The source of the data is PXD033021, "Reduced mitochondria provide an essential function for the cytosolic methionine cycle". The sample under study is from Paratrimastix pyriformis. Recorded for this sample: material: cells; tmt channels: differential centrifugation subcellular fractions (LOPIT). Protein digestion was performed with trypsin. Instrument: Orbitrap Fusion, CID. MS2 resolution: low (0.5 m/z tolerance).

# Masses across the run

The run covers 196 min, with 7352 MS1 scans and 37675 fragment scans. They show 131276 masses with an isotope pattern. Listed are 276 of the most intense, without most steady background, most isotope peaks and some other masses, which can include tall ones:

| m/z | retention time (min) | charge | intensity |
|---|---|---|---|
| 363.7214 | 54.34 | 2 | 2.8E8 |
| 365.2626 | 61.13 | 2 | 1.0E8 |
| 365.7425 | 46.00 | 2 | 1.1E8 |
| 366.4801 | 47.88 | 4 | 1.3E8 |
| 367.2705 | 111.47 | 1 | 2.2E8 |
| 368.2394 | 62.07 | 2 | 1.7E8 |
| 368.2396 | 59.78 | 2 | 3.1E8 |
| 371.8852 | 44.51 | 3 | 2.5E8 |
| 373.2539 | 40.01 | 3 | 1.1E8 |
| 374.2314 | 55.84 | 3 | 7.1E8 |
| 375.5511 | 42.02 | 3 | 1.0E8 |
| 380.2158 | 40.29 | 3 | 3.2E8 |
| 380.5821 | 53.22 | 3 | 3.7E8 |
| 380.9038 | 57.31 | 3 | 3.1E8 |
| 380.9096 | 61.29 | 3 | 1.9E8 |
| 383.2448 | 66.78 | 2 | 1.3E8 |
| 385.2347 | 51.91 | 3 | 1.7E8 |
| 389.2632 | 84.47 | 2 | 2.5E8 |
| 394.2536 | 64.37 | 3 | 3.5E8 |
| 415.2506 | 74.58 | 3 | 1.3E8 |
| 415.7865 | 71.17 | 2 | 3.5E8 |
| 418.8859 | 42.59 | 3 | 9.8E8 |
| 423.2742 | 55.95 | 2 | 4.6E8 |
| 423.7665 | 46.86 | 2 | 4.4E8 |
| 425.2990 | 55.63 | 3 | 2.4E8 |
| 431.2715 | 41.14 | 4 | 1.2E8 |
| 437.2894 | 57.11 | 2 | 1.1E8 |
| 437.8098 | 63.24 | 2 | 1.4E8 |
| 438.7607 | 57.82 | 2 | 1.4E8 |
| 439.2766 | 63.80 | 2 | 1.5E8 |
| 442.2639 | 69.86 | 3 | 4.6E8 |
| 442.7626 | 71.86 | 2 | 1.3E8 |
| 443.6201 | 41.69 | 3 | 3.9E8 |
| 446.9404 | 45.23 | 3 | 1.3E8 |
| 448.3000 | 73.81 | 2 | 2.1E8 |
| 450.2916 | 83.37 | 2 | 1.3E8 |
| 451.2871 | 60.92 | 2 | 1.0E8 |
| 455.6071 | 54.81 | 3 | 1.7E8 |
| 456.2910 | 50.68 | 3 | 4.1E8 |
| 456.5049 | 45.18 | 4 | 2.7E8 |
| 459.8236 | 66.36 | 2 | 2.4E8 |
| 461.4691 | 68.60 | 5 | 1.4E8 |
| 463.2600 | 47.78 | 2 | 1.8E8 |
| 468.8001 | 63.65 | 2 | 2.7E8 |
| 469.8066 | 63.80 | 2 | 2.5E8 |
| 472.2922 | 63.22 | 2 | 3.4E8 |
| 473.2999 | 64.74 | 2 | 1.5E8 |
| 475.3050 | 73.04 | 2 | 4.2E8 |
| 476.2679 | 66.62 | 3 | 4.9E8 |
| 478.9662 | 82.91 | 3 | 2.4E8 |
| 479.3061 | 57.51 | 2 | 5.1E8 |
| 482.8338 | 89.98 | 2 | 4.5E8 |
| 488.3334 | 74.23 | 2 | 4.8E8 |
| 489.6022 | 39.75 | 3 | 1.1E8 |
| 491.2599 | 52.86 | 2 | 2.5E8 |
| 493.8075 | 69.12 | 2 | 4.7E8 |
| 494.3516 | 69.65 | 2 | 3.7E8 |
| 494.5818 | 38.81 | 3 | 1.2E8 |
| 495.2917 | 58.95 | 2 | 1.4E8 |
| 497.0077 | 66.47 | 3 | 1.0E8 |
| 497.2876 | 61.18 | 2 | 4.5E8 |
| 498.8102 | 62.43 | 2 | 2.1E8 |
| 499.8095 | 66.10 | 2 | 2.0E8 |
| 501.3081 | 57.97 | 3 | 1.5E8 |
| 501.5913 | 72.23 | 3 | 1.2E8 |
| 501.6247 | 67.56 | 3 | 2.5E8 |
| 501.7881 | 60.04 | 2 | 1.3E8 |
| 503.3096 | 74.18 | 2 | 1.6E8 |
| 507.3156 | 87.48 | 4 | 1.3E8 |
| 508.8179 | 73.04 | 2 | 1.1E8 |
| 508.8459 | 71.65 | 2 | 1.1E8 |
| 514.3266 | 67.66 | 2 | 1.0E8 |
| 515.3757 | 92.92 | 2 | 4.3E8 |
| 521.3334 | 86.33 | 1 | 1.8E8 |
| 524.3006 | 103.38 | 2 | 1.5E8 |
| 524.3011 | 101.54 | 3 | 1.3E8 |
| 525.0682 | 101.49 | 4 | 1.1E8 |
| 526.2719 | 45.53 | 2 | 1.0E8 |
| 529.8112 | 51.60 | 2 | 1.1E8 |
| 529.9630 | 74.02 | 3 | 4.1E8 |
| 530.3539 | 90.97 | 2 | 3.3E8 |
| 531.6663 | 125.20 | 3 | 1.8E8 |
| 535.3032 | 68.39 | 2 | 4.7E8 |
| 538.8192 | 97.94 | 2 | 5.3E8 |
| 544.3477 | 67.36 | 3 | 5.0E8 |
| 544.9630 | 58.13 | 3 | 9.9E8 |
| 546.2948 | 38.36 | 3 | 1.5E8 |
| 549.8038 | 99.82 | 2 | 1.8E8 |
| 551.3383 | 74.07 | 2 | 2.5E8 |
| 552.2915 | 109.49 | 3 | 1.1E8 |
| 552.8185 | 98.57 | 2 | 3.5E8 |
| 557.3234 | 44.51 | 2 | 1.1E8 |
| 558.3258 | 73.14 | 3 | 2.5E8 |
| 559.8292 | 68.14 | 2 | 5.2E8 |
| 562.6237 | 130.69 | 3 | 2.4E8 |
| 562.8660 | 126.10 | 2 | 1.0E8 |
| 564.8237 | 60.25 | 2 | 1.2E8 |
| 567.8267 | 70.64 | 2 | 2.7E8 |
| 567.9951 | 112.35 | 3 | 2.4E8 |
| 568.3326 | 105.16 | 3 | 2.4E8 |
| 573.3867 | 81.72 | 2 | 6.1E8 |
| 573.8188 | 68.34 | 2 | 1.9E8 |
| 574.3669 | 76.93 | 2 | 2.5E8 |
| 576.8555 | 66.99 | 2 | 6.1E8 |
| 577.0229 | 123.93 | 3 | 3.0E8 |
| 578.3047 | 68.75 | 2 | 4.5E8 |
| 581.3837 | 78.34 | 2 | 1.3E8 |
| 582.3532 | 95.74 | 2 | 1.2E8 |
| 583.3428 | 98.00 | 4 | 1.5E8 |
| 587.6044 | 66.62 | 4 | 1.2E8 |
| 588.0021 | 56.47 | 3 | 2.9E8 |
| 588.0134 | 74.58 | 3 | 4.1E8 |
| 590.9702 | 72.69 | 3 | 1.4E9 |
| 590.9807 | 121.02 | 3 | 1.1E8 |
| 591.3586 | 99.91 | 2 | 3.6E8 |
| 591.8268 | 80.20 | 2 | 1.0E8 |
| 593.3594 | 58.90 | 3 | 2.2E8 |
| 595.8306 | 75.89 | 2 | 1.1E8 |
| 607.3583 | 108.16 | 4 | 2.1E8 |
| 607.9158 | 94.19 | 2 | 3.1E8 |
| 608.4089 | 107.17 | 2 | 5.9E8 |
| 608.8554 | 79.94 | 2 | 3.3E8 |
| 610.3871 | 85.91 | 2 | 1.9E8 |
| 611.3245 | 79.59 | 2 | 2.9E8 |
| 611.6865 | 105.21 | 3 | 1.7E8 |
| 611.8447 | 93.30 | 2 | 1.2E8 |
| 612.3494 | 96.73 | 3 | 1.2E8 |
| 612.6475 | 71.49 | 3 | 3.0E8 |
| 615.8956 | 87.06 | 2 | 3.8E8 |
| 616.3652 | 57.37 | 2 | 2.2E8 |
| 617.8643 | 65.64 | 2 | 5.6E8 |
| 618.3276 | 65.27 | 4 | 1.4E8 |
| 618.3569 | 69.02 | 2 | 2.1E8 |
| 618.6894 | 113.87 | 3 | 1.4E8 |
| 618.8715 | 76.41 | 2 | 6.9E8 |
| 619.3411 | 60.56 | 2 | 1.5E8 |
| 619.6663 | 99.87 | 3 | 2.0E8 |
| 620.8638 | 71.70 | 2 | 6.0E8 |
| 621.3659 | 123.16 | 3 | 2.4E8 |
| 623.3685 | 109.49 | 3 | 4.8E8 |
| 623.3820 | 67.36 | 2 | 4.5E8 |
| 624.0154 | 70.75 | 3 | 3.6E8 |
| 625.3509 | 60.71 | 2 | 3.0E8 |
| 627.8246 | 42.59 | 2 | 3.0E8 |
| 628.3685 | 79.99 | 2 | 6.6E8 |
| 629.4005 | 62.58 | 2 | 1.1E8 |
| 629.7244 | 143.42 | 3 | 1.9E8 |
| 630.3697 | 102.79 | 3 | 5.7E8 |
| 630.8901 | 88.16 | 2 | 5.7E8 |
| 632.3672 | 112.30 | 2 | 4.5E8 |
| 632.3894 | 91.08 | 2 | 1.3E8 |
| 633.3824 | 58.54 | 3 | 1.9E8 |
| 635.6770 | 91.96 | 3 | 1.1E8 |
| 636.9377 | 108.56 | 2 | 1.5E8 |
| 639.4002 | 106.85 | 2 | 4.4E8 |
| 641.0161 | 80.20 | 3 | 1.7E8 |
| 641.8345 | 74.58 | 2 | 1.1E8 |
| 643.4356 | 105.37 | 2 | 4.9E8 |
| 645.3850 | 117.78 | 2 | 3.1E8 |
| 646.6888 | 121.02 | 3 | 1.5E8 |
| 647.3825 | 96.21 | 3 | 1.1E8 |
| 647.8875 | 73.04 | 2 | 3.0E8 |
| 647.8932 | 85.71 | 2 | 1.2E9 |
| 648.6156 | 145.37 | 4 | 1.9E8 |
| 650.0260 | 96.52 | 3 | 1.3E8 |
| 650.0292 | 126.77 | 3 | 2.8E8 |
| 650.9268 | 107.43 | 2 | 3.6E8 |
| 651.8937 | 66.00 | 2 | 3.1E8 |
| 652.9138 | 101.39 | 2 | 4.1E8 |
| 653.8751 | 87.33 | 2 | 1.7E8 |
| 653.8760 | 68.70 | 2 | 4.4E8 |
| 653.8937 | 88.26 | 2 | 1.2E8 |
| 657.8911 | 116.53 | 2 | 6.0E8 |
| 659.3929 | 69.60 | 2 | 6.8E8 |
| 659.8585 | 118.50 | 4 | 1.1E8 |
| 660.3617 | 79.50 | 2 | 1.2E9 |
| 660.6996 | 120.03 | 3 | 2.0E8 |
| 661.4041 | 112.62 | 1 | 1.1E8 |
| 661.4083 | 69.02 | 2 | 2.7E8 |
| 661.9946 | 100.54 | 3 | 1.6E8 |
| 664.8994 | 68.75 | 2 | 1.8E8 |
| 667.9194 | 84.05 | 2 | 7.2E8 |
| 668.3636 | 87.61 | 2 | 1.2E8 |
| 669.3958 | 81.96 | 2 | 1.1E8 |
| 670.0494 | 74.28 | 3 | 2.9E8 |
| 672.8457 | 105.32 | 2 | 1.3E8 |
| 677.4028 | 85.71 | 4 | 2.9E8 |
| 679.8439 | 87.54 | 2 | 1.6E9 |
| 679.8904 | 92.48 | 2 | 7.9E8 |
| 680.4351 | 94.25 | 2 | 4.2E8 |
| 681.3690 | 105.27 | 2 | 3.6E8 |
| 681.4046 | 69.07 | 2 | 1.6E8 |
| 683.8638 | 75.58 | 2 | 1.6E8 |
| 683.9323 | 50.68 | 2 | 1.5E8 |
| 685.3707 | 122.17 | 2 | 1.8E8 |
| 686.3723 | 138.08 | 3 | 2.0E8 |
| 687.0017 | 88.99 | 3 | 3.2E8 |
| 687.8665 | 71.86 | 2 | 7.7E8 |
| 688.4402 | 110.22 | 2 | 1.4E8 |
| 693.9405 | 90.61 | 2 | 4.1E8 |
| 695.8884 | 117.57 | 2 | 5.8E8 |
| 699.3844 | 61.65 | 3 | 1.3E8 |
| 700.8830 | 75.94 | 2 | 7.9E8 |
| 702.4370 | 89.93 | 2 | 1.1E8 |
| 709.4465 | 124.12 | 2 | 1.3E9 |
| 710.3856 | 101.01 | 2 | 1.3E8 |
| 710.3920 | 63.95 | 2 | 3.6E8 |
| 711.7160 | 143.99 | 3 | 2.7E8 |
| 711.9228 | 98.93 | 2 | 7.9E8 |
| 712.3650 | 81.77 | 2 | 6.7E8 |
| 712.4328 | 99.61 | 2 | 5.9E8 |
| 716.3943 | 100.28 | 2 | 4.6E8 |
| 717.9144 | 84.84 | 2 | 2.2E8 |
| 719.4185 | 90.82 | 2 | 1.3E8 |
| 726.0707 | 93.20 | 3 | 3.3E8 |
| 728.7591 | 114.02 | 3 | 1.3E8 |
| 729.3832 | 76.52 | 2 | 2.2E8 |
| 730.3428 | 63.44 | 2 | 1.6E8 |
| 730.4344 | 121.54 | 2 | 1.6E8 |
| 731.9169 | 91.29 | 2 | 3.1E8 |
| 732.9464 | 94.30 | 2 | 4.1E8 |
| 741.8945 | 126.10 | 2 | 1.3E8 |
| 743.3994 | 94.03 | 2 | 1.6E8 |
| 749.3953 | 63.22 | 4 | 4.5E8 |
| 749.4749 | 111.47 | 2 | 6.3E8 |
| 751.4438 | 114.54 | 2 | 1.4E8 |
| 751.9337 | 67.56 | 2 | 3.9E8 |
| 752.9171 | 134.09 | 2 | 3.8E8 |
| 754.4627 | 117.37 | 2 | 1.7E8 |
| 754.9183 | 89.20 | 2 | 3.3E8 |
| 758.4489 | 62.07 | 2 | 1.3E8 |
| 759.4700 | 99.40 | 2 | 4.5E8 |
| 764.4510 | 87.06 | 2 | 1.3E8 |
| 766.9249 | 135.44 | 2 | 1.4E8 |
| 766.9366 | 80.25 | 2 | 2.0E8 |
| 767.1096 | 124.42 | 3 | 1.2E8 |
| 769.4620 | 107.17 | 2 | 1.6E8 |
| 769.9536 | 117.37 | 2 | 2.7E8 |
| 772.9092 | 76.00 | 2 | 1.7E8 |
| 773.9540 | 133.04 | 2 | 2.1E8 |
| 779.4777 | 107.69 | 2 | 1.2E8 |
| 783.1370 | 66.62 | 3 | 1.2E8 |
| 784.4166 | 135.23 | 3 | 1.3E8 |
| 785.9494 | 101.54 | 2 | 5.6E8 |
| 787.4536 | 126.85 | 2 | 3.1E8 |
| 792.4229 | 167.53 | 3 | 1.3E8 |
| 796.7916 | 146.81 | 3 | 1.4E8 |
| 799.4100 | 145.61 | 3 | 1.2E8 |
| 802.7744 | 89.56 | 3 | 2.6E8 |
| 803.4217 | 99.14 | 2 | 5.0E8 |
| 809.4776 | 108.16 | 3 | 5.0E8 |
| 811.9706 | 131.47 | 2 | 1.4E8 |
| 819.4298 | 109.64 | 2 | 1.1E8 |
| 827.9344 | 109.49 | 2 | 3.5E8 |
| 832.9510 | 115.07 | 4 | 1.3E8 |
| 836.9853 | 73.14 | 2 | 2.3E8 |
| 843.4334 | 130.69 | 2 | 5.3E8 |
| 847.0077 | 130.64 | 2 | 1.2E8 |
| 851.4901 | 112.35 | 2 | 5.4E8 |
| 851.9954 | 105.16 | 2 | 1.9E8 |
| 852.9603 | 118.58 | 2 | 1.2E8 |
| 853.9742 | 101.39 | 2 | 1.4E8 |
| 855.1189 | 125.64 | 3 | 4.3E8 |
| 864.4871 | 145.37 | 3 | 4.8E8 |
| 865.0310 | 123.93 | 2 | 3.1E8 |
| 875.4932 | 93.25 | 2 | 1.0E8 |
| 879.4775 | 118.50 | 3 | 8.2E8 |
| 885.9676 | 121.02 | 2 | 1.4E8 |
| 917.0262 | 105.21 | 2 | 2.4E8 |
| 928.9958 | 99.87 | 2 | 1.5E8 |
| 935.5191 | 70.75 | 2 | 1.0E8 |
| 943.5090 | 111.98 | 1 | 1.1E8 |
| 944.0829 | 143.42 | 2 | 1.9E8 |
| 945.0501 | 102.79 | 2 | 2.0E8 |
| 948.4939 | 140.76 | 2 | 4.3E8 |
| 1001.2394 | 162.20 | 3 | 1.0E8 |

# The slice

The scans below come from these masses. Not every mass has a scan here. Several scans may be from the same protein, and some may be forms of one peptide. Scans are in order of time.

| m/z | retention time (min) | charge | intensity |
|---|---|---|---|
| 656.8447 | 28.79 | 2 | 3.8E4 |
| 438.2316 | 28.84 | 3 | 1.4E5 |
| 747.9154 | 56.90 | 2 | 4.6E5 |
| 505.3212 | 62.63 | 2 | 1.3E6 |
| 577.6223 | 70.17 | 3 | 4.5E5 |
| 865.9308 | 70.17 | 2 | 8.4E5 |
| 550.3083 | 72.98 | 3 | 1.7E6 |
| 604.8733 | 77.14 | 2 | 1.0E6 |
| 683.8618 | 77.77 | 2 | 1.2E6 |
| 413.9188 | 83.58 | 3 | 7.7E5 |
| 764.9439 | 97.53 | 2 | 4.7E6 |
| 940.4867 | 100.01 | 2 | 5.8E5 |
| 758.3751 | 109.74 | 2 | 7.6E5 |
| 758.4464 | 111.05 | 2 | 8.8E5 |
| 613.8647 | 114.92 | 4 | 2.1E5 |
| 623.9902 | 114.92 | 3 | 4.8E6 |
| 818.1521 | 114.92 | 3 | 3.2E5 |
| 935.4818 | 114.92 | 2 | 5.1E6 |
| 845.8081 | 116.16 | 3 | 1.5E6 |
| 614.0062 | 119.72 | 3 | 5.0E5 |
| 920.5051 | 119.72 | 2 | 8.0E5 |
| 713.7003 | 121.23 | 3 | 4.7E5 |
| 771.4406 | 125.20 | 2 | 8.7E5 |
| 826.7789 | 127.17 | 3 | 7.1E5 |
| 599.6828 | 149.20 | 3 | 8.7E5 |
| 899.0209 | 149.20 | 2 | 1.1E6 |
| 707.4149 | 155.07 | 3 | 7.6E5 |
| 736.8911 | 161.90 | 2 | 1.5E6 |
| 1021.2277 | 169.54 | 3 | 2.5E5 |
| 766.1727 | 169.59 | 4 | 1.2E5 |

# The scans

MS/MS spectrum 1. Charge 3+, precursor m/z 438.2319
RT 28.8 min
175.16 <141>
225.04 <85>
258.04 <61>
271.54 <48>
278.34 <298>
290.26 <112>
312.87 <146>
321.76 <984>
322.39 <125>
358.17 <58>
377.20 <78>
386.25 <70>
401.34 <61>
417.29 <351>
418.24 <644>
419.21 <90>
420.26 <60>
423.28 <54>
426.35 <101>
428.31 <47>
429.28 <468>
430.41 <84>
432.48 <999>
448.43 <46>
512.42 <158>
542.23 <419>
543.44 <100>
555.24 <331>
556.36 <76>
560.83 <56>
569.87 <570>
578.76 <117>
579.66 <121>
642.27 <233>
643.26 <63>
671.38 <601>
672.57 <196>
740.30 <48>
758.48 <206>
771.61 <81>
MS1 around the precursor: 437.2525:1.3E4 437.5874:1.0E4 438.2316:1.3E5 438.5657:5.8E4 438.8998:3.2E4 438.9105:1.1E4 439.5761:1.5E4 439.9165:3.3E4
Proposed peptide: [TMT6plex]-QALESHQDR - near certain
From: AAA ATPase midasin (PAPYR_4090, A0ABQ8UKG5)
Fragment assignments: 175.16 [y1 +R]; 290.26 [y2 +D]; 418.24 [y3 +Q]; 555.24 [y4 +H]; 278.34 [y4²⁺]; 642.27 [y5 +S]; 321.76 [y5²⁺]; 386.25 [y6²⁺ +E]; 358.17 [b1 +[TMT6plex]-Q]; 429.28 [b2 +A]; 542.23 [b3 +L]; 671.38 [b4 +E]; 758.48 [b5 +S]; 448.43 [b6²⁺ +H]; 512.42 [b7²⁺ +Q]; 569.87 [b8²⁺ +D]; 377.20 [y6-H2O²⁺]; 560.83 [b8-H2O²⁺]; 432.48 [precursor-H2O³⁺]; 419.21 [y3 13C]; 430.41 [b2 13C]; 556.36 [y4 13C]; 643.26 [y5 13C]; 672.57 [b4 13C]

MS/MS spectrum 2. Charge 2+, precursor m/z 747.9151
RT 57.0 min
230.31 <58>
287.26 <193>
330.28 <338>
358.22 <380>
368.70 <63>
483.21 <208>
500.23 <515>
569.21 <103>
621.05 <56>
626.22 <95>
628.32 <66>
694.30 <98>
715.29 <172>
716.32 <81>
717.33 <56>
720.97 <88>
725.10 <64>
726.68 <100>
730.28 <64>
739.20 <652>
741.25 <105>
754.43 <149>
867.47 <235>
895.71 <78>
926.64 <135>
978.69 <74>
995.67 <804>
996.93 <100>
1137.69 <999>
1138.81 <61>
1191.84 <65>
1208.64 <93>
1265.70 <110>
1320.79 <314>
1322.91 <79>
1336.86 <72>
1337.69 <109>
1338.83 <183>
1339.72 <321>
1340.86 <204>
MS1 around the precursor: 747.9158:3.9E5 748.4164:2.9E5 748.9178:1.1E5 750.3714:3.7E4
Proposed peptide: [TMT6plex]-GAPNGQLQPVER - near certain
From: AAA ATPase midasin (PAPYR_4090, A0ABQ8UKG5)
Fragment assignments: 500.23 [y4]; 628.32 [y5 +Q]; 741.25 [y6 +L]; 926.64 [y8 +GQ]; 1137.69 [y10 +PN]; 1208.64 [y11 +A]; 287.26 [b1 +[TMT6plex]-G]; 358.22 [b2 +A]; 569.21 [b4 +PN]; 626.22 [b5 +G]; 754.43 [b6 +Q]; 867.47 [b7 +L]; 995.67 [b8 +Q]; 1191.84 [b10 +PV]; 1320.79 [b11 +E]; 483.21 [y4-NH3]; 978.69 [b8-NH3]; 330.28 [a2]; 739.20 [precursor-H2O²⁺]; 1138.81 [y10 13C]

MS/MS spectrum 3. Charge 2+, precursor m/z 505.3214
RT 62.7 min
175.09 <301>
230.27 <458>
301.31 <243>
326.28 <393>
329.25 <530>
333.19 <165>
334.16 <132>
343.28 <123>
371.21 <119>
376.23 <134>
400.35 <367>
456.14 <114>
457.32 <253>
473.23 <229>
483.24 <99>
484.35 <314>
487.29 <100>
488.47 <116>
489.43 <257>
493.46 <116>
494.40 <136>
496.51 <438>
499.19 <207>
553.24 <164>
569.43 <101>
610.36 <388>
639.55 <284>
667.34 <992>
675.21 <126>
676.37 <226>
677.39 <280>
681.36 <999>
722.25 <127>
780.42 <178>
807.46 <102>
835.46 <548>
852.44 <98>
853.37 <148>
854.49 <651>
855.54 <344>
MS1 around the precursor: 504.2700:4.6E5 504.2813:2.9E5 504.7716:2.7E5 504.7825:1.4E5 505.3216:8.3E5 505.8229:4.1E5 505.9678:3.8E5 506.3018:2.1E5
Proposed peptide: [TMT6plex]-VAGPLPAR - very likely
From: AAA ATPase midasin (PAPYR_4090, A0ABQ8UKG5)
Fragment assignments: 175.09 [y1 +R]; 343.28 [y3 +PA]; 456.14 [y4 +L]; 553.24 [y5 +P]; 610.36 [y6 +G]; 681.36 [y7 +A]; 329.25 [b1 +[TMT6plex]-V]; 400.35 [b2 +A]; 457.32 [b3 +G]; 667.34 [b5 +PL]; 835.46 [b7 +PA]; 301.31 [a1]; 807.46 [a7]; 496.51 [precursor-H2O²⁺]

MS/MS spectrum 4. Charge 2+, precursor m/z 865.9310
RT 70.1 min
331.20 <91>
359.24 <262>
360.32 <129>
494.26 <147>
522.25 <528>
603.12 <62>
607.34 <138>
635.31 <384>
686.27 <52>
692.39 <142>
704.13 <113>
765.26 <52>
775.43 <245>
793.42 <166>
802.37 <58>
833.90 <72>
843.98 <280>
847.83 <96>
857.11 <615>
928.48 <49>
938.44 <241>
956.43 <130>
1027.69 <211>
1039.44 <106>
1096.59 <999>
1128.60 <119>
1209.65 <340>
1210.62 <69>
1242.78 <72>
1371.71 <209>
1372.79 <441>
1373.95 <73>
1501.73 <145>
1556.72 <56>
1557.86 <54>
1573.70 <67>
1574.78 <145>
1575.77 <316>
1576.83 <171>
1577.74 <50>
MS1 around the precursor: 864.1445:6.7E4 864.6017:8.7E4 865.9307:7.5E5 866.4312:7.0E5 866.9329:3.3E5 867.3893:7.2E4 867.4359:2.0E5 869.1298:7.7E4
Proposed peptide: [TMT6plex]-EYIGTYATNEQGR - near certain
From: AAA ATPase midasin (PAPYR_4090, A0ABQ8UKG5)
Fragment assignments: 603.12 [y5]; 938.44 [y8 +YAT]; 1039.44 [y9 +T]; 1096.59 [y10 +G]; 1209.65 [y11 +I]; 1372.79 [y12 +Y]; 359.24 [b1 +[TMT6plex]-E]; 522.25 [b2 +Y]; 635.31 [b3 +I]; 692.39 [b4 +G]; 793.42 [b5 +T]; 956.43 [b6 +Y]; 1027.69 [b7 +A]; 1128.60 [b8 +T]; 1242.78 [b9 +N]; 1371.71 [b10 +E]; 1556.72 [b12 +QG]; 686.27 [y6-H2O]; 331.20 [a1]; 494.26 [a2]; 607.34 [a3]; 928.48 [a6]; 775.43 [y7 or b5-H2O]; 857.11 [precursor-H2O²⁺]; 1210.62 [y11 13C]; 1373.95 [y12 13C]; 1557.86 [b12 13C]

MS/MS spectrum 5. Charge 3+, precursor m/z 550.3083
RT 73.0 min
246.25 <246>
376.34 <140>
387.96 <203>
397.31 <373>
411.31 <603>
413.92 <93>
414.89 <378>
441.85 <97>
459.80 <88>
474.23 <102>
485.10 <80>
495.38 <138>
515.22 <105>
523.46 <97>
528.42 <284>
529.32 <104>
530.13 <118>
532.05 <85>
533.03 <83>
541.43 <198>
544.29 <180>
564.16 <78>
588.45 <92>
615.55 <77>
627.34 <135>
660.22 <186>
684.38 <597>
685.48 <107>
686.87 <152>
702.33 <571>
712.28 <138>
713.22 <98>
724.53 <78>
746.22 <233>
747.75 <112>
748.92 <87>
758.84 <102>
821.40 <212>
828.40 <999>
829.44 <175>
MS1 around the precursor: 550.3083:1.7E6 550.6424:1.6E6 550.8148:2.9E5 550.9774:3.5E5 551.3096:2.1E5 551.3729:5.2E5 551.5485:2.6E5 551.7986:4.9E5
Proposed peptide: [TMT6plex]-ALAAAGHPAWVEAR - near certain
From: AAA ATPase midasin (PAPYR_4090, A0ABQ8UKG5)
Fragment assignments: 246.25 [y2 +AR]; 474.23 [y4 +VE]; 660.22 [y5 +W]; 828.40 [y7 +PA]; 414.89 [y7²⁺]; 485.10 [b3 +[TMT6plex]-ALA]; 627.34 [b5 +AA]; 684.38 [b6 +G]; 821.40 [b7 +H]; 411.31 [b7²⁺]; 459.80 [b8²⁺ +P]; 495.38 [b9²⁺ +A]; 588.45 [b10²⁺ +W]; 702.33 [b12²⁺ +VE]; 544.29 [precursor-H2O³⁺]; 685.48 [b6 13C]; 829.44 [y7 13C]

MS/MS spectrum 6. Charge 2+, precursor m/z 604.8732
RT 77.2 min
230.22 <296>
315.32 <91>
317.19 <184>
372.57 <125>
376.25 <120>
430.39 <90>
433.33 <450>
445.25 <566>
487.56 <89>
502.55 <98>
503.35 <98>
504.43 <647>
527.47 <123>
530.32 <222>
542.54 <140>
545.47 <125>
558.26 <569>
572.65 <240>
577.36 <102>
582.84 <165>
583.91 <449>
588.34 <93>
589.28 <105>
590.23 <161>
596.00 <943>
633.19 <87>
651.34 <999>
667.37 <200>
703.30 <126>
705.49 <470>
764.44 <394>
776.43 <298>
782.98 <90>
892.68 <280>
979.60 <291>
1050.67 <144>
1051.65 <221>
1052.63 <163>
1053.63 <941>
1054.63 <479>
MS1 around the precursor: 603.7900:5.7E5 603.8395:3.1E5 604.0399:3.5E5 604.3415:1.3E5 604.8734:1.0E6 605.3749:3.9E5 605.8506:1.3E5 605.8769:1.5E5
Proposed peptide: [TMT6plex]-SQIFAGK[TMT6plex] - near certain
From: AAA ATPase midasin (PAPYR_4090, A0ABQ8UKG5)
Fragment assignments: 376.25 [y1 +K[TMT6plex]]; 433.33 [y2 +G]; 504.43 [y3 +A]; 651.34 [y4 +F]; 764.44 [y5 +I]; 892.68 [y6 +Q]; 317.19 [b1 +[TMT6plex]-S]; 445.25 [b2 +Q]; 558.26 [b3 +I]; 705.49 [b4 +F]; 776.43 [b5 +A]; 530.32 [a3]; 596.00 [precursor-H2O²⁺]

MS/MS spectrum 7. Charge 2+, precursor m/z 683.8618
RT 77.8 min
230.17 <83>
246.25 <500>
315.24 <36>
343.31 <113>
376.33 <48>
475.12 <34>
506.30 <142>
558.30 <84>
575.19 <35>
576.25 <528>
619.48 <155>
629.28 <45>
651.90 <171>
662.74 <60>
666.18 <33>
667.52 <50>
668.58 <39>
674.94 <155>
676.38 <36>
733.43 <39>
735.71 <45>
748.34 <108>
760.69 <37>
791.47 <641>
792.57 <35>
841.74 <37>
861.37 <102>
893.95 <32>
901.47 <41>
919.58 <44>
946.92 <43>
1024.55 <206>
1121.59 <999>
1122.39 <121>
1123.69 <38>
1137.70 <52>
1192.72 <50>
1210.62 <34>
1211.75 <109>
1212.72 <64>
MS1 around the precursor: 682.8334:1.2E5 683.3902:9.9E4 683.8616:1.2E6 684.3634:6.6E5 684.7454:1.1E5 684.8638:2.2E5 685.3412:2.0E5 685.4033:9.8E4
Proposed peptide: [TMT6plex]-LYLGDQSDAR - near certain
From: AAA ATPase midasin (PAPYR_4090, A0ABQ8UKG5)
Fragment assignments: 246.25 [y2 +AR]; 576.25 [y5 +QSD]; 748.34 [y7 +GD]; 861.37 [y8 +L]; 1024.55 [y9 +Y]; 343.31 [b1 +[TMT6plex]-L]; 506.30 [b2 +Y]; 619.48 [b3 +L]; 676.38 [b4 +G]; 791.47 [b5 +D]; 919.58 [b6 +Q]; 1121.59 [b8 +SD]; 1192.72 [b9 +A]; 558.30 [y5-H2O]; 901.47 [b6-H2O]; 315.24 [a1]; 674.94 [precursor-H2O²⁺]; 792.57 [b5 13C]

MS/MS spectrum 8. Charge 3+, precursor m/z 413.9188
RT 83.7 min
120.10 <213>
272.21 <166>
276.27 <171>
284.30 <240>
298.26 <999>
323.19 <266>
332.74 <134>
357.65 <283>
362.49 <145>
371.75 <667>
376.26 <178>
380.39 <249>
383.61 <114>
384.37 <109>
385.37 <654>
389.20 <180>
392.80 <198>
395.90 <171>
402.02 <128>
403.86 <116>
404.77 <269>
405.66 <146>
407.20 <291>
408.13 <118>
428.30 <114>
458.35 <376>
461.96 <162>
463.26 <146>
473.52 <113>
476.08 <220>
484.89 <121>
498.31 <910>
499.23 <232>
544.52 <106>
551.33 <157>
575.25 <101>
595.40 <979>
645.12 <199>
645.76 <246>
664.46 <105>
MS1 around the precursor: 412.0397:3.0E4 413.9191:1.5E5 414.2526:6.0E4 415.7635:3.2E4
Proposed peptide: [TMT6plex]-VEHFLLPR - likely
From: AAA ATPase midasin (PAPYR_4090, A0ABQ8UKG5), if the peptide is right
Fragment assignments: 272.21 [y2 +PR]; 385.37 [y3 +L]; 498.31 [y4 +L]; 323.19 [y5²⁺ +F]; 458.35 [b2 +[TMT6plex]-VE]; 595.40 [b3 +H]; 298.26 [b3²⁺]; 371.75 [b4²⁺ +F]; 428.30 [b5²⁺ +L]; 484.89 [b6²⁺ +L]; 120.10 [imm. F]; 499.23 [y4 13C]

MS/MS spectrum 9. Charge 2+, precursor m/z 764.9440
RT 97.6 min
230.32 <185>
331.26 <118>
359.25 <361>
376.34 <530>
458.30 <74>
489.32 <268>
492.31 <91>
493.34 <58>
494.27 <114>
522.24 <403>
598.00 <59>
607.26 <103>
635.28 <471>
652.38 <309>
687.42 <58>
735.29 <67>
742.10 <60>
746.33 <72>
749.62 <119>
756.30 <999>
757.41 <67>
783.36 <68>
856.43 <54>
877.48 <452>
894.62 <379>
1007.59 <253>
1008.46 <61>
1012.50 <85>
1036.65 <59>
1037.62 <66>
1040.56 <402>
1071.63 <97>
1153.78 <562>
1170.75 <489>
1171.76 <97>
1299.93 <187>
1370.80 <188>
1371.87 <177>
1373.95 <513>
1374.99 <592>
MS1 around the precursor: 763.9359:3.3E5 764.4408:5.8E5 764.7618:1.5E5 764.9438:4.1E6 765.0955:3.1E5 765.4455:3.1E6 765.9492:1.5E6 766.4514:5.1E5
Proposed peptide: not identified

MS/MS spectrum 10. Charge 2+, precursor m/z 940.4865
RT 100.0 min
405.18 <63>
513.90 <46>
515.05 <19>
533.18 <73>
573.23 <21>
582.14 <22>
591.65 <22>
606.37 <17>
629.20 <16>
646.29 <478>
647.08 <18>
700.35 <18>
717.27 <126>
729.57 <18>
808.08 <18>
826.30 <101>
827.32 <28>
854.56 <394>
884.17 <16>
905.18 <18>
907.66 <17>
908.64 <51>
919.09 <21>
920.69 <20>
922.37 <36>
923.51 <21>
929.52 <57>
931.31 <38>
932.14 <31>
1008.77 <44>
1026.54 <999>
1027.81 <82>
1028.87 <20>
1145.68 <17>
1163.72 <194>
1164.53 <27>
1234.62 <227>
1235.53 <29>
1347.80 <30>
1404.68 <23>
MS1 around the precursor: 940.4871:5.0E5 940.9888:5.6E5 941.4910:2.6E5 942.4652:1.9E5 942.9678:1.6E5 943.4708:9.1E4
Proposed peptide: [Acetyl]-SQFQLAHPPADGITTVR - near certain
From: Mitotic checkpoint protein BUB3.1 (PAPYR_1510, A0ABQ8UUT2)
Fragment assignments: 929.52 [y9]; 1026.54 [y10 +P]; 513.90 [y10²⁺]; 1163.72 [y11 +H]; 1347.80 [y13 +LA]; 405.18 [b3 +[Acetyl]-SQF]; 533.18 [b4 +Q]; 717.27 [b6 +LA]; 854.56 [b7 +H]; 1404.68 [b13]; 700.35 [b6-NH3]; 826.30 [a7]; 646.29 [b5 or y6]; 1234.62 [y12 or b11]; 1164.53 [y11 13C]

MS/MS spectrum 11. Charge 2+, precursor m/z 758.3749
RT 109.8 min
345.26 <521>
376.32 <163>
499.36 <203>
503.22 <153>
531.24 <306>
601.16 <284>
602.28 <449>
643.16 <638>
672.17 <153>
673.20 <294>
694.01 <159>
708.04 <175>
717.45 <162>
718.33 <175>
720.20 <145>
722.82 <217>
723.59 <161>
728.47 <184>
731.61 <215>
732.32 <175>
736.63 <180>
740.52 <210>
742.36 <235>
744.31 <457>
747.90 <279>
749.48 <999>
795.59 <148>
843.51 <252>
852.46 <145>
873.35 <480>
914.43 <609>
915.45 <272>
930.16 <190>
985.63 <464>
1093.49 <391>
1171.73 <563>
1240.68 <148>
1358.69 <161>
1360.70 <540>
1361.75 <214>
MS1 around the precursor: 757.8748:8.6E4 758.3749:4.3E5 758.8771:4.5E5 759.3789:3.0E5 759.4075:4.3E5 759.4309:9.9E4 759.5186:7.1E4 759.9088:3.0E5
Proposed peptide: [TMT6plex]-DWAAAEGYFTR - near certain
From: AAA ATPase midasin (PAPYR_4090, A0ABQ8UKG5)
Fragment assignments: 643.16 [y5]; 843.51 [y7 +AE]; 914.43 [y8 +A]; 985.63 [y9 +A]; 1171.73 [y10 +W]; 345.26 [b1 +[TMT6plex]-D]; 531.24 [b2 +W]; 602.28 [b3 +A]; 673.20 [b4 +A]; 744.31 [b5 +A]; 873.35 [b6 +E]; 1093.49 [b8 +GY]; 1240.68 [b9 +F]; 503.22 [a2]; 749.48 [precursor-H2O²⁺]; 915.45 [y8 13C]

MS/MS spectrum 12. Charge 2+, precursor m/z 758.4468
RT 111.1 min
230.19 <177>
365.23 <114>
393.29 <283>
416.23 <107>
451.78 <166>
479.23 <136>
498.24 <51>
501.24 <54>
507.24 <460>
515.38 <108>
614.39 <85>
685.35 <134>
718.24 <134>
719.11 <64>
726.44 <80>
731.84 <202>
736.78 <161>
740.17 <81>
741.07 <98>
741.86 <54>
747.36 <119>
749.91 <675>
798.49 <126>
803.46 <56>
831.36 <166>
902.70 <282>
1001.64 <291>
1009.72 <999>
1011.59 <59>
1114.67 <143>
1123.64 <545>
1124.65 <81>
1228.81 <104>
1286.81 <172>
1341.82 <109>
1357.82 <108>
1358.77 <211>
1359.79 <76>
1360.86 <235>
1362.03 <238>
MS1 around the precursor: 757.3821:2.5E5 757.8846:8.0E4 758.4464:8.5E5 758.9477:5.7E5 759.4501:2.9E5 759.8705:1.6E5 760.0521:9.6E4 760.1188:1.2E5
Proposed peptide: [TMT6plex]-YNPNLAVLNLR - near certain
From: Rab-GAP TBC domain-containing protein (PAPYR_7853, A0ABQ8UHL5)
Fragment assignments: 515.38 [y4]; 614.39 [y5 +V]; 685.35 [y6 +A]; 798.49 [y7 +L]; 1009.72 [y9 +PN]; 1123.64 [y10 +N]; 393.29 [b1 +[TMT6plex]-Y]; 507.24 [b2 +N]; 718.24 [b4 +PN]; 831.36 [b5 +L]; 902.70 [b6 +A]; 1001.64 [b7 +V]; 1114.67 [b8 +L]; 1228.81 [b9 +N]; 1341.82 [b10 +L]; 498.24 [y4-NH3]; 365.23 [a1]; 479.23 [a2]; 803.46 [a5]; 719.11 [b4 13C]; 1124.65 [y10 13C]

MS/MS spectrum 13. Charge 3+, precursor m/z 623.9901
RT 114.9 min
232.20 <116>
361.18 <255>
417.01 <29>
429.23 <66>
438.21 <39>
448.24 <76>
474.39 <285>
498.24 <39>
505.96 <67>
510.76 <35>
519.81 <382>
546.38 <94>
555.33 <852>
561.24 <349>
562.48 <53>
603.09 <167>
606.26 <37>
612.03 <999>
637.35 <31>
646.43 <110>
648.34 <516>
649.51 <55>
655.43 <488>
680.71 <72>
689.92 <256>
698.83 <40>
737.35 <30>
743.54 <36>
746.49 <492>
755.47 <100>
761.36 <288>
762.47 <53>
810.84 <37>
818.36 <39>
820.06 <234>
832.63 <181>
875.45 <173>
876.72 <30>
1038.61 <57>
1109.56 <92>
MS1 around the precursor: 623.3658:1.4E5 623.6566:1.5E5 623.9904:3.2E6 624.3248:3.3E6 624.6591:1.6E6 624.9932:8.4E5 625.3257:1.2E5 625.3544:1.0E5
Proposed peptide: [TMT6plex]-AFPDGTGYALSSIEGR - near certain
From: Mitotic checkpoint protein BUB3.1 (PAPYR_1510, A0ABQ8UUT2)
Fragment assignments: 232.20 [y2 +GR]; 361.18 [y3 +E]; 474.39 [y4 +I]; 561.24 [y5 +S]; 648.34 [y6 +S]; 761.36 [y7 +L]; 832.63 [y8 +A]; 417.01 [y8²⁺]; 498.24 [y9²⁺ +Y]; 448.24 [b2 +[TMT6plex]-AF]; 818.36 [b6]; 875.45 [b7 +G]; 438.21 [b7²⁺]; 1038.61 [b8 +Y]; 519.81 [b8²⁺]; 1109.56 [b9 +A]; 555.33 [b9²⁺]; 612.03 [b10²⁺ +L]; 655.43 [b11²⁺ +S]; 698.83 [b12²⁺ +S]; 755.47 [b13²⁺ +I]; 820.06 [b14²⁺ +E]; 743.54 [y7-H2O]; 510.76 [b8-H2O²⁺]; 546.38 [b9-H2O²⁺]; 603.09 [b10-H2O²⁺]; 646.43 [b11-H2O²⁺]; 689.92 [b12-H2O²⁺]; 746.49 [b13-H2O²⁺]; 810.84 [b14-H2O²⁺]; 649.51 [y6 13C]; 762.47 [y7 13C]

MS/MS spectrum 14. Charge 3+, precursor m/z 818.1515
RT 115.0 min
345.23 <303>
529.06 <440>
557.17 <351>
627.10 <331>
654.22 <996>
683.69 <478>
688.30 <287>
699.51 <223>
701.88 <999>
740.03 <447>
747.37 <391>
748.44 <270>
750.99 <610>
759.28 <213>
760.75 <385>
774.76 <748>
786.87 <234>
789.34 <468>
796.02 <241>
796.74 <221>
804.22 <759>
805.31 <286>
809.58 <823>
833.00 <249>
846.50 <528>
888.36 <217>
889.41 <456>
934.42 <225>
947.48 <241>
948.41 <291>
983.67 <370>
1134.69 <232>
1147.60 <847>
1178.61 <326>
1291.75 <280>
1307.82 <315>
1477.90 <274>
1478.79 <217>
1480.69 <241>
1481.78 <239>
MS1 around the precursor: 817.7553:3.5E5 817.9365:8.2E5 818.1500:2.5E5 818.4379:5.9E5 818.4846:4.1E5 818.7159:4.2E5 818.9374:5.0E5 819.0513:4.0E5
Proposed peptide: [TMT6plex]-AATLLHGYPVLLQGPTSAGK[TMT6plex] - very likely
From: AAA ATPase midasin (PAPYR_4090, A0ABQ8UKG5)
Fragment assignments: 789.34 [y6]; 846.50 [y7 +G]; 934.42 [y16²⁺]; 699.51 [b5]; 529.06 [b8²⁺ +HGY]; 627.10 [b10²⁺ +PV]; 683.69 [b11²⁺ +L]; 740.03 [b12²⁺ +L]; 804.22 [b13²⁺ +Q]

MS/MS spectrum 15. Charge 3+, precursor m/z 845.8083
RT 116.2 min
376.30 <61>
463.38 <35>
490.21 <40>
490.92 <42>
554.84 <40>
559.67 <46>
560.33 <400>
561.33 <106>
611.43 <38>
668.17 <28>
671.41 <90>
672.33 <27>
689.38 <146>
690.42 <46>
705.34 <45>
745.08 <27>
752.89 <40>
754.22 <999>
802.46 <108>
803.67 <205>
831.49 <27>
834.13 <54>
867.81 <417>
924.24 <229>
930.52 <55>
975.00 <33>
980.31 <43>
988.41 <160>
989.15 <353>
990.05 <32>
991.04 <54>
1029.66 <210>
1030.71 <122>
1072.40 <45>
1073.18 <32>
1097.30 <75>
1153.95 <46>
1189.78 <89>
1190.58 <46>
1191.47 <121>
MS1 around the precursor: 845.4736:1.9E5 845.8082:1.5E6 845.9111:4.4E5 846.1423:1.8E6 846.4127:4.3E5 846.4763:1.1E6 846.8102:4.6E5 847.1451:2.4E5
Proposed peptide: unknown

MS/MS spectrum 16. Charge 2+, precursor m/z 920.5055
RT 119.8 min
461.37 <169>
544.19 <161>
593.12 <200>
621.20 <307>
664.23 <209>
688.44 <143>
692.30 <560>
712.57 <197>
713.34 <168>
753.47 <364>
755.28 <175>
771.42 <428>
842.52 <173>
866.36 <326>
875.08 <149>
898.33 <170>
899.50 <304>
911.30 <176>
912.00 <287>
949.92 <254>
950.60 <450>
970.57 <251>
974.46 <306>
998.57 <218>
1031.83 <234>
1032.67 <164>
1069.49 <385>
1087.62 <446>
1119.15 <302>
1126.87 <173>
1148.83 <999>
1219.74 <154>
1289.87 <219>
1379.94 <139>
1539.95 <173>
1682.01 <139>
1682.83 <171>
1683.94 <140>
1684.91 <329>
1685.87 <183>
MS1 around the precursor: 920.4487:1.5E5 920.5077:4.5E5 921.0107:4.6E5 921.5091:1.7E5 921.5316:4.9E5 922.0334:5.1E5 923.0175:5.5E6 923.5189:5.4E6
Proposed peptide: [TMT6plex]-AC[Carbamidomethyl]C[Carbamidomethyl]APGQLPLVVLGR - very likely
From: AAA ATPase midasin (PAPYR_4090, A0ABQ8UKG5)
Fragment assignments: 753.47 [y7]; 866.36 [y8 +L]; 1148.83 [y11 +PGQ]; 1219.74 [y12 +A]; 1379.94 [y13 +C[Carbamidomethyl]]; 1539.95 [y14 +C[Carbamidomethyl]]; 461.37 [b2 +[TMT6plex]-AC[Carbamidomethyl]]; 621.20 [b3 +C[Carbamidomethyl]]; 692.30 [b4 +A]; 974.46 [b7 +PGQ]; 1087.62 [b8 +L]; 771.42 [b5-H2O]; 1069.49 [b8-H2O]; 593.12 [a3]; 664.23 [a4]; 911.30 [precursor-H2O²⁺]

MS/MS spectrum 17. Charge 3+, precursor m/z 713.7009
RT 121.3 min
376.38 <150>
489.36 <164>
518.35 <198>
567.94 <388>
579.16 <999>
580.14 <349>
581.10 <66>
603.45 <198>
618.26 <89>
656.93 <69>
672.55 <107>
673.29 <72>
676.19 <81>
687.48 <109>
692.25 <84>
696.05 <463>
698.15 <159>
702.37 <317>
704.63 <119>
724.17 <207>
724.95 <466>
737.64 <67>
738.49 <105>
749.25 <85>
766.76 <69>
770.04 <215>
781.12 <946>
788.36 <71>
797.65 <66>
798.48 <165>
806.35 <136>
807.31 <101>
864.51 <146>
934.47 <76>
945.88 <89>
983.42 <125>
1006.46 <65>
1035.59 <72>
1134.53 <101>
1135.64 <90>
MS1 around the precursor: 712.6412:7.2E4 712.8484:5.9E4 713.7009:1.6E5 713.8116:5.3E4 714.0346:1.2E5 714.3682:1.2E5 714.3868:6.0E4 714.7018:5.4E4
Proposed peptide: [TMT6plex]-SFASVDAAGVAQGGLPC[Carbamidomethyl]FR - very likely
From: Rab-GAP TBC domain-containing protein (PAPYR_7853, A0ABQ8UHL5)
Fragment assignments: 579.16 [y4]; 692.25 [y5 +L]; 749.25 [y6 +G]; 806.35 [y7 +G]; 934.47 [y8 +Q]; 1035.59 [b9]; 518.35 [b9²⁺]; 1134.53 [b10 +V]; 567.94 [b10²⁺]; 603.45 [b11²⁺ +A]; 696.05 [b13²⁺ +QG]; 724.17 [b14²⁺ +G]; 781.12 [b15²⁺ +L]; 983.42 [b18²⁺ +PC[Carbamidomethyl]F]; 788.36 [y7-H2O]; 580.14 [y4 13C]; 1135.64 [b10 13C]

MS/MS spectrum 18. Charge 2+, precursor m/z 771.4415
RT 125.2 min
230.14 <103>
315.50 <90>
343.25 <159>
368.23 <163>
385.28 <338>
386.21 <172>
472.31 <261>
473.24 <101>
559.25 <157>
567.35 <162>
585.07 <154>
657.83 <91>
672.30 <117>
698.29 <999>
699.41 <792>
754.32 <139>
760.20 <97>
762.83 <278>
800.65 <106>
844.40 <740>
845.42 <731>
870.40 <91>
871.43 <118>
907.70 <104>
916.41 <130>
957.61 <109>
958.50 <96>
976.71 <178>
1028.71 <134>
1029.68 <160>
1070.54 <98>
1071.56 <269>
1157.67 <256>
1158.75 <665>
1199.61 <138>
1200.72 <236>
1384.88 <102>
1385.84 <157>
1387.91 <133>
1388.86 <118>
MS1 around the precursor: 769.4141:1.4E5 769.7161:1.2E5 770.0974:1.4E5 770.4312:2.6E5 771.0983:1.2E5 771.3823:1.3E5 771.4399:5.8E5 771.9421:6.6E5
Proposed peptide: [TMT6plex]-IESLGDALEPLR - very likely
From: Rab-GAP TBC domain-containing protein (PAPYR_7853, A0ABQ8UHL5)
Fragment assignments: 385.28 [y3 +PLR]; 698.29 [y6 +ALE]; 870.40 [y8 +GD]; 1070.54 [y10 +SL]; 1199.61 [y11 +E]; 343.25 [b1 +[TMT6plex]-I]; 472.31 [b2 +E]; 559.25 [b3 +S]; 672.30 [b4 +L]; 844.40 [b6 +GD]; 1028.71 [b8 +AL]; 1157.67 [b9 +E]; 368.23 [y3-NH3]; 473.24 [b2 13C]

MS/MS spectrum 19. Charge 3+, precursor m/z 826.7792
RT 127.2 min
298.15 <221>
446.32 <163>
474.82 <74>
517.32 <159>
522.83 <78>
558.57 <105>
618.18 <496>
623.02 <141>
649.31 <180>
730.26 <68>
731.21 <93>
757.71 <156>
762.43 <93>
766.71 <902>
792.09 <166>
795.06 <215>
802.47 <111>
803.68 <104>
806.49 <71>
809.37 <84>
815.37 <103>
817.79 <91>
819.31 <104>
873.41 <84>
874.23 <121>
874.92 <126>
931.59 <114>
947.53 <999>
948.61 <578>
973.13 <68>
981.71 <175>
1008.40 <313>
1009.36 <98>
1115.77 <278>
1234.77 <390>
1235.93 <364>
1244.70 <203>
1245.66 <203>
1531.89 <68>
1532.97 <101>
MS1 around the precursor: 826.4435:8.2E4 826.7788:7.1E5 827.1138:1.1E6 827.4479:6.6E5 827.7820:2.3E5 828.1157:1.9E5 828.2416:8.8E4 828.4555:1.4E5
Proposed peptide: [TMT6plex]-YGAQLGQPAEPTYAALTATLGR - near certain
From: AAA ATPase midasin (PAPYR_4090, A0ABQ8UKG5)
Fragment assignments: 446.32 [y4]; 517.32 [y5 +A]; 802.47 [y8 +ALT]; 873.41 [y9 +A]; 1234.77 [y12 +PTY]; 1531.89 [y15 +PAE]; 766.71 [y15²⁺]; 649.31 [b4]; 762.43 [b5 +L]; 947.53 [b7 +GQ]; 522.83 [b8²⁺ +P]; 558.57 [b9²⁺ +A]; 1244.70 [b10 +E]; 623.02 [b10²⁺]; 874.92 [b15²⁺]; 981.71 [b17²⁺ +LT]; 1008.40 [b18-H2O²⁺]; 618.18 [y12²⁺ or y6]; 948.61 [b7 13C]; 1235.93 [y12 13C]

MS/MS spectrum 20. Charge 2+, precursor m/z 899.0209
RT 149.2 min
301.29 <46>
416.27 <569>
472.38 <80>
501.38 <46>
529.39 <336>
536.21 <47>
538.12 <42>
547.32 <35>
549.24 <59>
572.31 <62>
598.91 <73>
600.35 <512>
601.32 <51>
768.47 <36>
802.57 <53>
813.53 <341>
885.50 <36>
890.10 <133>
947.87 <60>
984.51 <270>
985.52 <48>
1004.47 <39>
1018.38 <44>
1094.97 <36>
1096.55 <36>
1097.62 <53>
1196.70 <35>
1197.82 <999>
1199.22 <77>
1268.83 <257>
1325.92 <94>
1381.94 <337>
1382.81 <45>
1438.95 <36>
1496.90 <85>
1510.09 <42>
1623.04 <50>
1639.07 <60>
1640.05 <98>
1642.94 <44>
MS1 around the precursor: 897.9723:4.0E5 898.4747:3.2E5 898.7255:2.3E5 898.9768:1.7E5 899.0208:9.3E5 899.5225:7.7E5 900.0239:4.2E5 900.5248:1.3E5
Proposed peptide: [TMT6plex]-ADLAPATDLVELAIR - near certain
From: F-box domain-containing protein (PAPYR_2684, A0ABQ8UNU8)
Fragment assignments: 472.38 [y4]; 813.53 [y7 +LVE]; 1197.82 [y11]; 1268.83 [y12 +A]; 1381.94 [y13 +L]; 1496.90 [y14 +D]; 301.29 [b1 +[TMT6plex]-A]; 416.27 [b2 +D]; 529.39 [b3 +L]; 600.35 [b4 +A]; 768.47 [b6 +PA]; 984.51 [b8 +TD]; 1097.62 [b9 +L]; 1196.70 [b10 +V]; 1325.92 [b11 +E]; 1438.95 [b12 +L]; 1510.09 [b13 +A]; 1623.04 [b14 +I]; 501.38 [a3]; 572.31 [a4]; 890.10 [precursor-H2O²⁺]; 985.52 [b8 13C]; 1382.81 [y13 13C]

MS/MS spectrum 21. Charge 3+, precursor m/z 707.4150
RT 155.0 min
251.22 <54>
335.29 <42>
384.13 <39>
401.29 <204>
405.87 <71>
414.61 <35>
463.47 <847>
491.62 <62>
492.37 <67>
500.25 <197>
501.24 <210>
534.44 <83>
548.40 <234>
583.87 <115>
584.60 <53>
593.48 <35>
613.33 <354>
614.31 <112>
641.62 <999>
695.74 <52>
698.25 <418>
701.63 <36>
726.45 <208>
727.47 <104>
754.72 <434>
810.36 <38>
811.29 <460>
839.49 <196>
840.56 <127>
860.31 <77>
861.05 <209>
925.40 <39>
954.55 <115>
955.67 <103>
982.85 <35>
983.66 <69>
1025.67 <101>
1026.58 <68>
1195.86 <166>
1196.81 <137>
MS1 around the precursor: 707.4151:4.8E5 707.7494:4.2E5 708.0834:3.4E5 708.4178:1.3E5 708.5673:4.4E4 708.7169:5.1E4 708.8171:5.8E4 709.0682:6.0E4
Proposed peptide: [TMT6plex]-RDPVLDGLADLLLVPER - near certain
From: AAA ATPase midasin (PAPYR_4090, A0ABQ8UKG5)
Fragment assignments: 401.29 [y3 +PER]; 500.25 [y4 +V]; 613.33 [y5 +L]; 726.45 [y6 +L]; 839.49 [y7 +L]; 954.55 [y8 +D]; 1025.67 [y9 +A]; 1195.86 [y11 +GL]; 501.24 [b2 +[TMT6plex]-RD]; 405.87 [b5²⁺ +PVL]; 925.40 [b6 +D]; 463.47 [b6²⁺]; 548.40 [b8²⁺ +GL]; 583.87 [b9²⁺ +A]; 641.62 [b10²⁺ +D]; 698.25 [b11²⁺ +L]; 754.72 [b12²⁺ +L]; 811.29 [b13²⁺ +L]; 384.13 [y3-NH3]; 701.63 [precursor-H2O³⁺]; 614.31 [y5 13C]; 727.47 [y6 13C]; 840.56 [y7 13C]; 1026.58 [y9 13C]; 1196.81 [y11 13C]

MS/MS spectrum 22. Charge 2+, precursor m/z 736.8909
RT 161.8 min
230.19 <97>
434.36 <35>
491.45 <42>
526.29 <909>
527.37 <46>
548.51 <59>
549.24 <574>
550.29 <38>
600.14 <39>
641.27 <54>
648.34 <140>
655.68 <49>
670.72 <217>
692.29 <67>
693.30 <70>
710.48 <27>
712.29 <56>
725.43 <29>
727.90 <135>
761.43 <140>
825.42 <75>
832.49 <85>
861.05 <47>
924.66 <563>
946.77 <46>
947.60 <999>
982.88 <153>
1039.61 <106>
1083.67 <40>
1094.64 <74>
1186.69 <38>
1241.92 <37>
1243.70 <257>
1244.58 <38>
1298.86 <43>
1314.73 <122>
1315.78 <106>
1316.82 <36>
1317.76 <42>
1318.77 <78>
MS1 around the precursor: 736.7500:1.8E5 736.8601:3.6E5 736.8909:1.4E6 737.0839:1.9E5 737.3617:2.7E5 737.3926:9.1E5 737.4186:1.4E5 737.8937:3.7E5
Proposed peptide: [TMT6plex]-GFDVLADFFGR - near certain
From: F-box domain-containing protein (PAPYR_2684, A0ABQ8UNU8)
Fragment assignments: 526.29 [y4]; 641.27 [y5 +D]; 712.29 [y6 +A]; 825.42 [y7 +L]; 924.66 [y8 +V]; 1039.61 [y9 +D]; 1186.69 [y10 +F]; 434.36 [b2 +[TMT6plex]-GF]; 549.24 [b3 +D]; 648.34 [b4 +V]; 761.43 [b5 +L]; 832.49 [b6 +A]; 947.60 [b7 +D]; 1094.64 [b8 +F]; 727.90 [precursor-H2O²⁺]; 527.37 [y4 13C]; 550.29 [b3 13C]

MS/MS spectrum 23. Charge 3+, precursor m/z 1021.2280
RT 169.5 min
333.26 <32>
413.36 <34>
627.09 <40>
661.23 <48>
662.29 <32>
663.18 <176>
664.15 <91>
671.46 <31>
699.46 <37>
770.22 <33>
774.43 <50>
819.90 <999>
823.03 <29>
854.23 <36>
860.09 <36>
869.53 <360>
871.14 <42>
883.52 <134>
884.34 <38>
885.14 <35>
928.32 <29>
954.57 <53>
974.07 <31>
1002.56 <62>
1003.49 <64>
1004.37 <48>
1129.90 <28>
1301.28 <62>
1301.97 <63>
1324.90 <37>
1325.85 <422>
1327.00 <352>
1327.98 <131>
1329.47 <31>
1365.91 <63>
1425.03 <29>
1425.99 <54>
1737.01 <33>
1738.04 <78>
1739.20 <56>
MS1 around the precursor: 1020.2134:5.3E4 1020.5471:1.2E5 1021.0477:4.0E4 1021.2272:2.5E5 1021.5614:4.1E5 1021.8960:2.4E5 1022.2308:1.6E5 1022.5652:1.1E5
Proposed peptide: [TMT6plex]-AAALAAANPMNVGGQAVPLLDLIQAESAR - very likely
From: AAA ATPase midasin (PAPYR_4090, A0ABQ8UKG5)
Fragment assignments: 333.26 [y3 +SAR]; 661.23 [y6 +QAE]; 774.43 [y7 +I]; 1002.56 [y9 +DL]; 1325.85 [y12 +PLL]; 1425.03 [y13 +V]; 1738.04 [y17]; 883.52 [b8]; 1324.90 [b12]; 819.90 [b16²⁺]; 1737.01 [b17 +V]; 974.07 [b19²⁺ +PL]; 860.09 [b17-H2O²⁺]; 663.18 [b12²⁺ or y12²⁺]; 884.34 [b8 13C]; 1327.00 [y12 13C]; 1739.20 [y17 13C]

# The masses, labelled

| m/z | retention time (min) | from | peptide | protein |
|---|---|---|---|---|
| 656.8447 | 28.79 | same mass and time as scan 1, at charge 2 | [TMT6plex]-QALESHQDR | AAA ATPase midasin (A0ABQ8UKG5) |
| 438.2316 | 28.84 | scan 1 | [TMT6plex]-QALESHQDR | AAA ATPase midasin (A0ABQ8UKG5) |
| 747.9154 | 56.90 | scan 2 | [TMT6plex]-GAPNGQLQPVER | AAA ATPase midasin (A0ABQ8UKG5) |
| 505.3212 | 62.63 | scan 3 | [TMT6plex]-VAGPLPAR | AAA ATPase midasin (A0ABQ8UKG5) |
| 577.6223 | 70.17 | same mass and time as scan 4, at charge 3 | [TMT6plex]-EYIGTYATNEQGR | AAA ATPase midasin (A0ABQ8UKG5) |
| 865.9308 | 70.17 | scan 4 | [TMT6plex]-EYIGTYATNEQGR | AAA ATPase midasin (A0ABQ8UKG5) |
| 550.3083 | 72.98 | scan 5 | [TMT6plex]-ALAAAGHPAWVEAR | AAA ATPase midasin (A0ABQ8UKG5) |
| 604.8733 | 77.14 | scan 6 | [TMT6plex]-SQIFAGK[TMT6plex] | AAA ATPase midasin (A0ABQ8UKG5) |
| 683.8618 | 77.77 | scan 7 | [TMT6plex]-LYLGDQSDAR | AAA ATPase midasin (A0ABQ8UKG5) |
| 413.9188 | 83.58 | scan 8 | [TMT6plex]-VEHFLLPR (uncertain) | AAA ATPase midasin (A0ABQ8UKG5), if the peptide is right |
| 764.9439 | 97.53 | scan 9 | unlabelled | - |
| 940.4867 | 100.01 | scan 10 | [Acetyl]-SQFQLAHPPADGITTVR | Mitotic checkpoint protein BUB3.1 (A0ABQ8UUT2) |
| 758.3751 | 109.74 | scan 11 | [TMT6plex]-DWAAAEGYFTR | AAA ATPase midasin (A0ABQ8UKG5) |
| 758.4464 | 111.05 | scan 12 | [TMT6plex]-YNPNLAVLNLR | Rab-GAP TBC domain-containing protein (A0ABQ8UHL5) |
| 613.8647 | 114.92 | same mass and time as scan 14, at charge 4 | [TMT6plex]-AATLLHGYPVLLQGPTSAGK[TMT6plex] | AAA ATPase midasin (A0ABQ8UKG5) |
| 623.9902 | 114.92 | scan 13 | [TMT6plex]-AFPDGTGYALSSIEGR | Mitotic checkpoint protein BUB3.1 (A0ABQ8UUT2) |
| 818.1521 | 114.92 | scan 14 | [TMT6plex]-AATLLHGYPVLLQGPTSAGK[TMT6plex] | AAA ATPase midasin (A0ABQ8UKG5) |
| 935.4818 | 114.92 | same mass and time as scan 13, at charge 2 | [TMT6plex]-AFPDGTGYALSSIEGR | Mitotic checkpoint protein BUB3.1 (A0ABQ8UUT2) |
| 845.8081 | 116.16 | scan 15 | unlabelled | - |
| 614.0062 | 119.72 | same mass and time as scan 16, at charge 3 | [TMT6plex]-AC[Carbamidomethyl]C[Carbamidomethyl]APGQLPLVVLGR | AAA ATPase midasin (A0ABQ8UKG5) |
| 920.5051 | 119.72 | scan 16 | [TMT6plex]-AC[Carbamidomethyl]C[Carbamidomethyl]APGQLPLVVLGR | AAA ATPase midasin (A0ABQ8UKG5) |
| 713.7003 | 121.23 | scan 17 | [TMT6plex]-SFASVDAAGVAQGGLPC[Carbamidomethyl]FR | Rab-GAP TBC domain-containing protein (A0ABQ8UHL5) |
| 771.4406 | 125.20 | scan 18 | [TMT6plex]-IESLGDALEPLR | Rab-GAP TBC domain-containing protein (A0ABQ8UHL5) |
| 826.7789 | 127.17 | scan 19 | [TMT6plex]-YGAQLGQPAEPTYAALTATLGR | AAA ATPase midasin (A0ABQ8UKG5) |
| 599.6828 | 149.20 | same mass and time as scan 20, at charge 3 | [TMT6plex]-ADLAPATDLVELAIR | F-box domain-containing protein (A0ABQ8UNU8) |
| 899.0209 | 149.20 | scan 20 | [TMT6plex]-ADLAPATDLVELAIR | F-box domain-containing protein (A0ABQ8UNU8) |
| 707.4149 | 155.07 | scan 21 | [TMT6plex]-RDPVLDGLADLLLVPER | AAA ATPase midasin (A0ABQ8UKG5) |
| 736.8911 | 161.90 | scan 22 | [TMT6plex]-GFDVLADFFGR | F-box domain-containing protein (A0ABQ8UNU8) |
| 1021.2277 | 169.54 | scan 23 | [TMT6plex]-AAALAAANPMNVGGQAVPLLDLIQAESAR | AAA ATPase midasin (A0ABQ8UKG5) |
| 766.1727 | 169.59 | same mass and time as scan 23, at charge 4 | [TMT6plex]-AAALAAANPMNVGGQAVPLLDLIQAESAR | AAA ATPase midasin (A0ABQ8UKG5) |

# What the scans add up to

- Scans 1, 2, 3, 4, 5, 6, 7, 11, 14, 16, 19, 21 and 23: 13 peptides of AAA ATPase midasin (PAPYR_4090, A0ABQ8UKG5). These scans cover residues 172-181, 1114-1133, 1161-1173, 1290-1296, 1859-1880, 3060-3074, 3557-3573, 3624-3631, 3948-3961, 4478-4486, 4777-4805, 5613-5623 and 5637-5648 of its 7249 residues. Scan 8 may belong here too.
- Scans 10 and 13: 2 peptides of Mitotic checkpoint protein BUB3.1 (PAPYR_1510, A0ABQ8UUT2). These scans cover residues 2-18 and 183-198 of its 412 residues.
- Scans 12, 17 and 18: 3 peptides of Rab-GAP TBC domain-containing protein (PAPYR_7853, A0ABQ8UHL5). These scans cover residues 154-165, 1005-1015 and 1475-1493 of its 4753 residues.
- Scans 20 and 22: 2 peptides of F-box domain-containing protein (PAPYR_2684, A0ABQ8UNU8). These scans cover residues 311-325 and 358-368 of its 458 residues.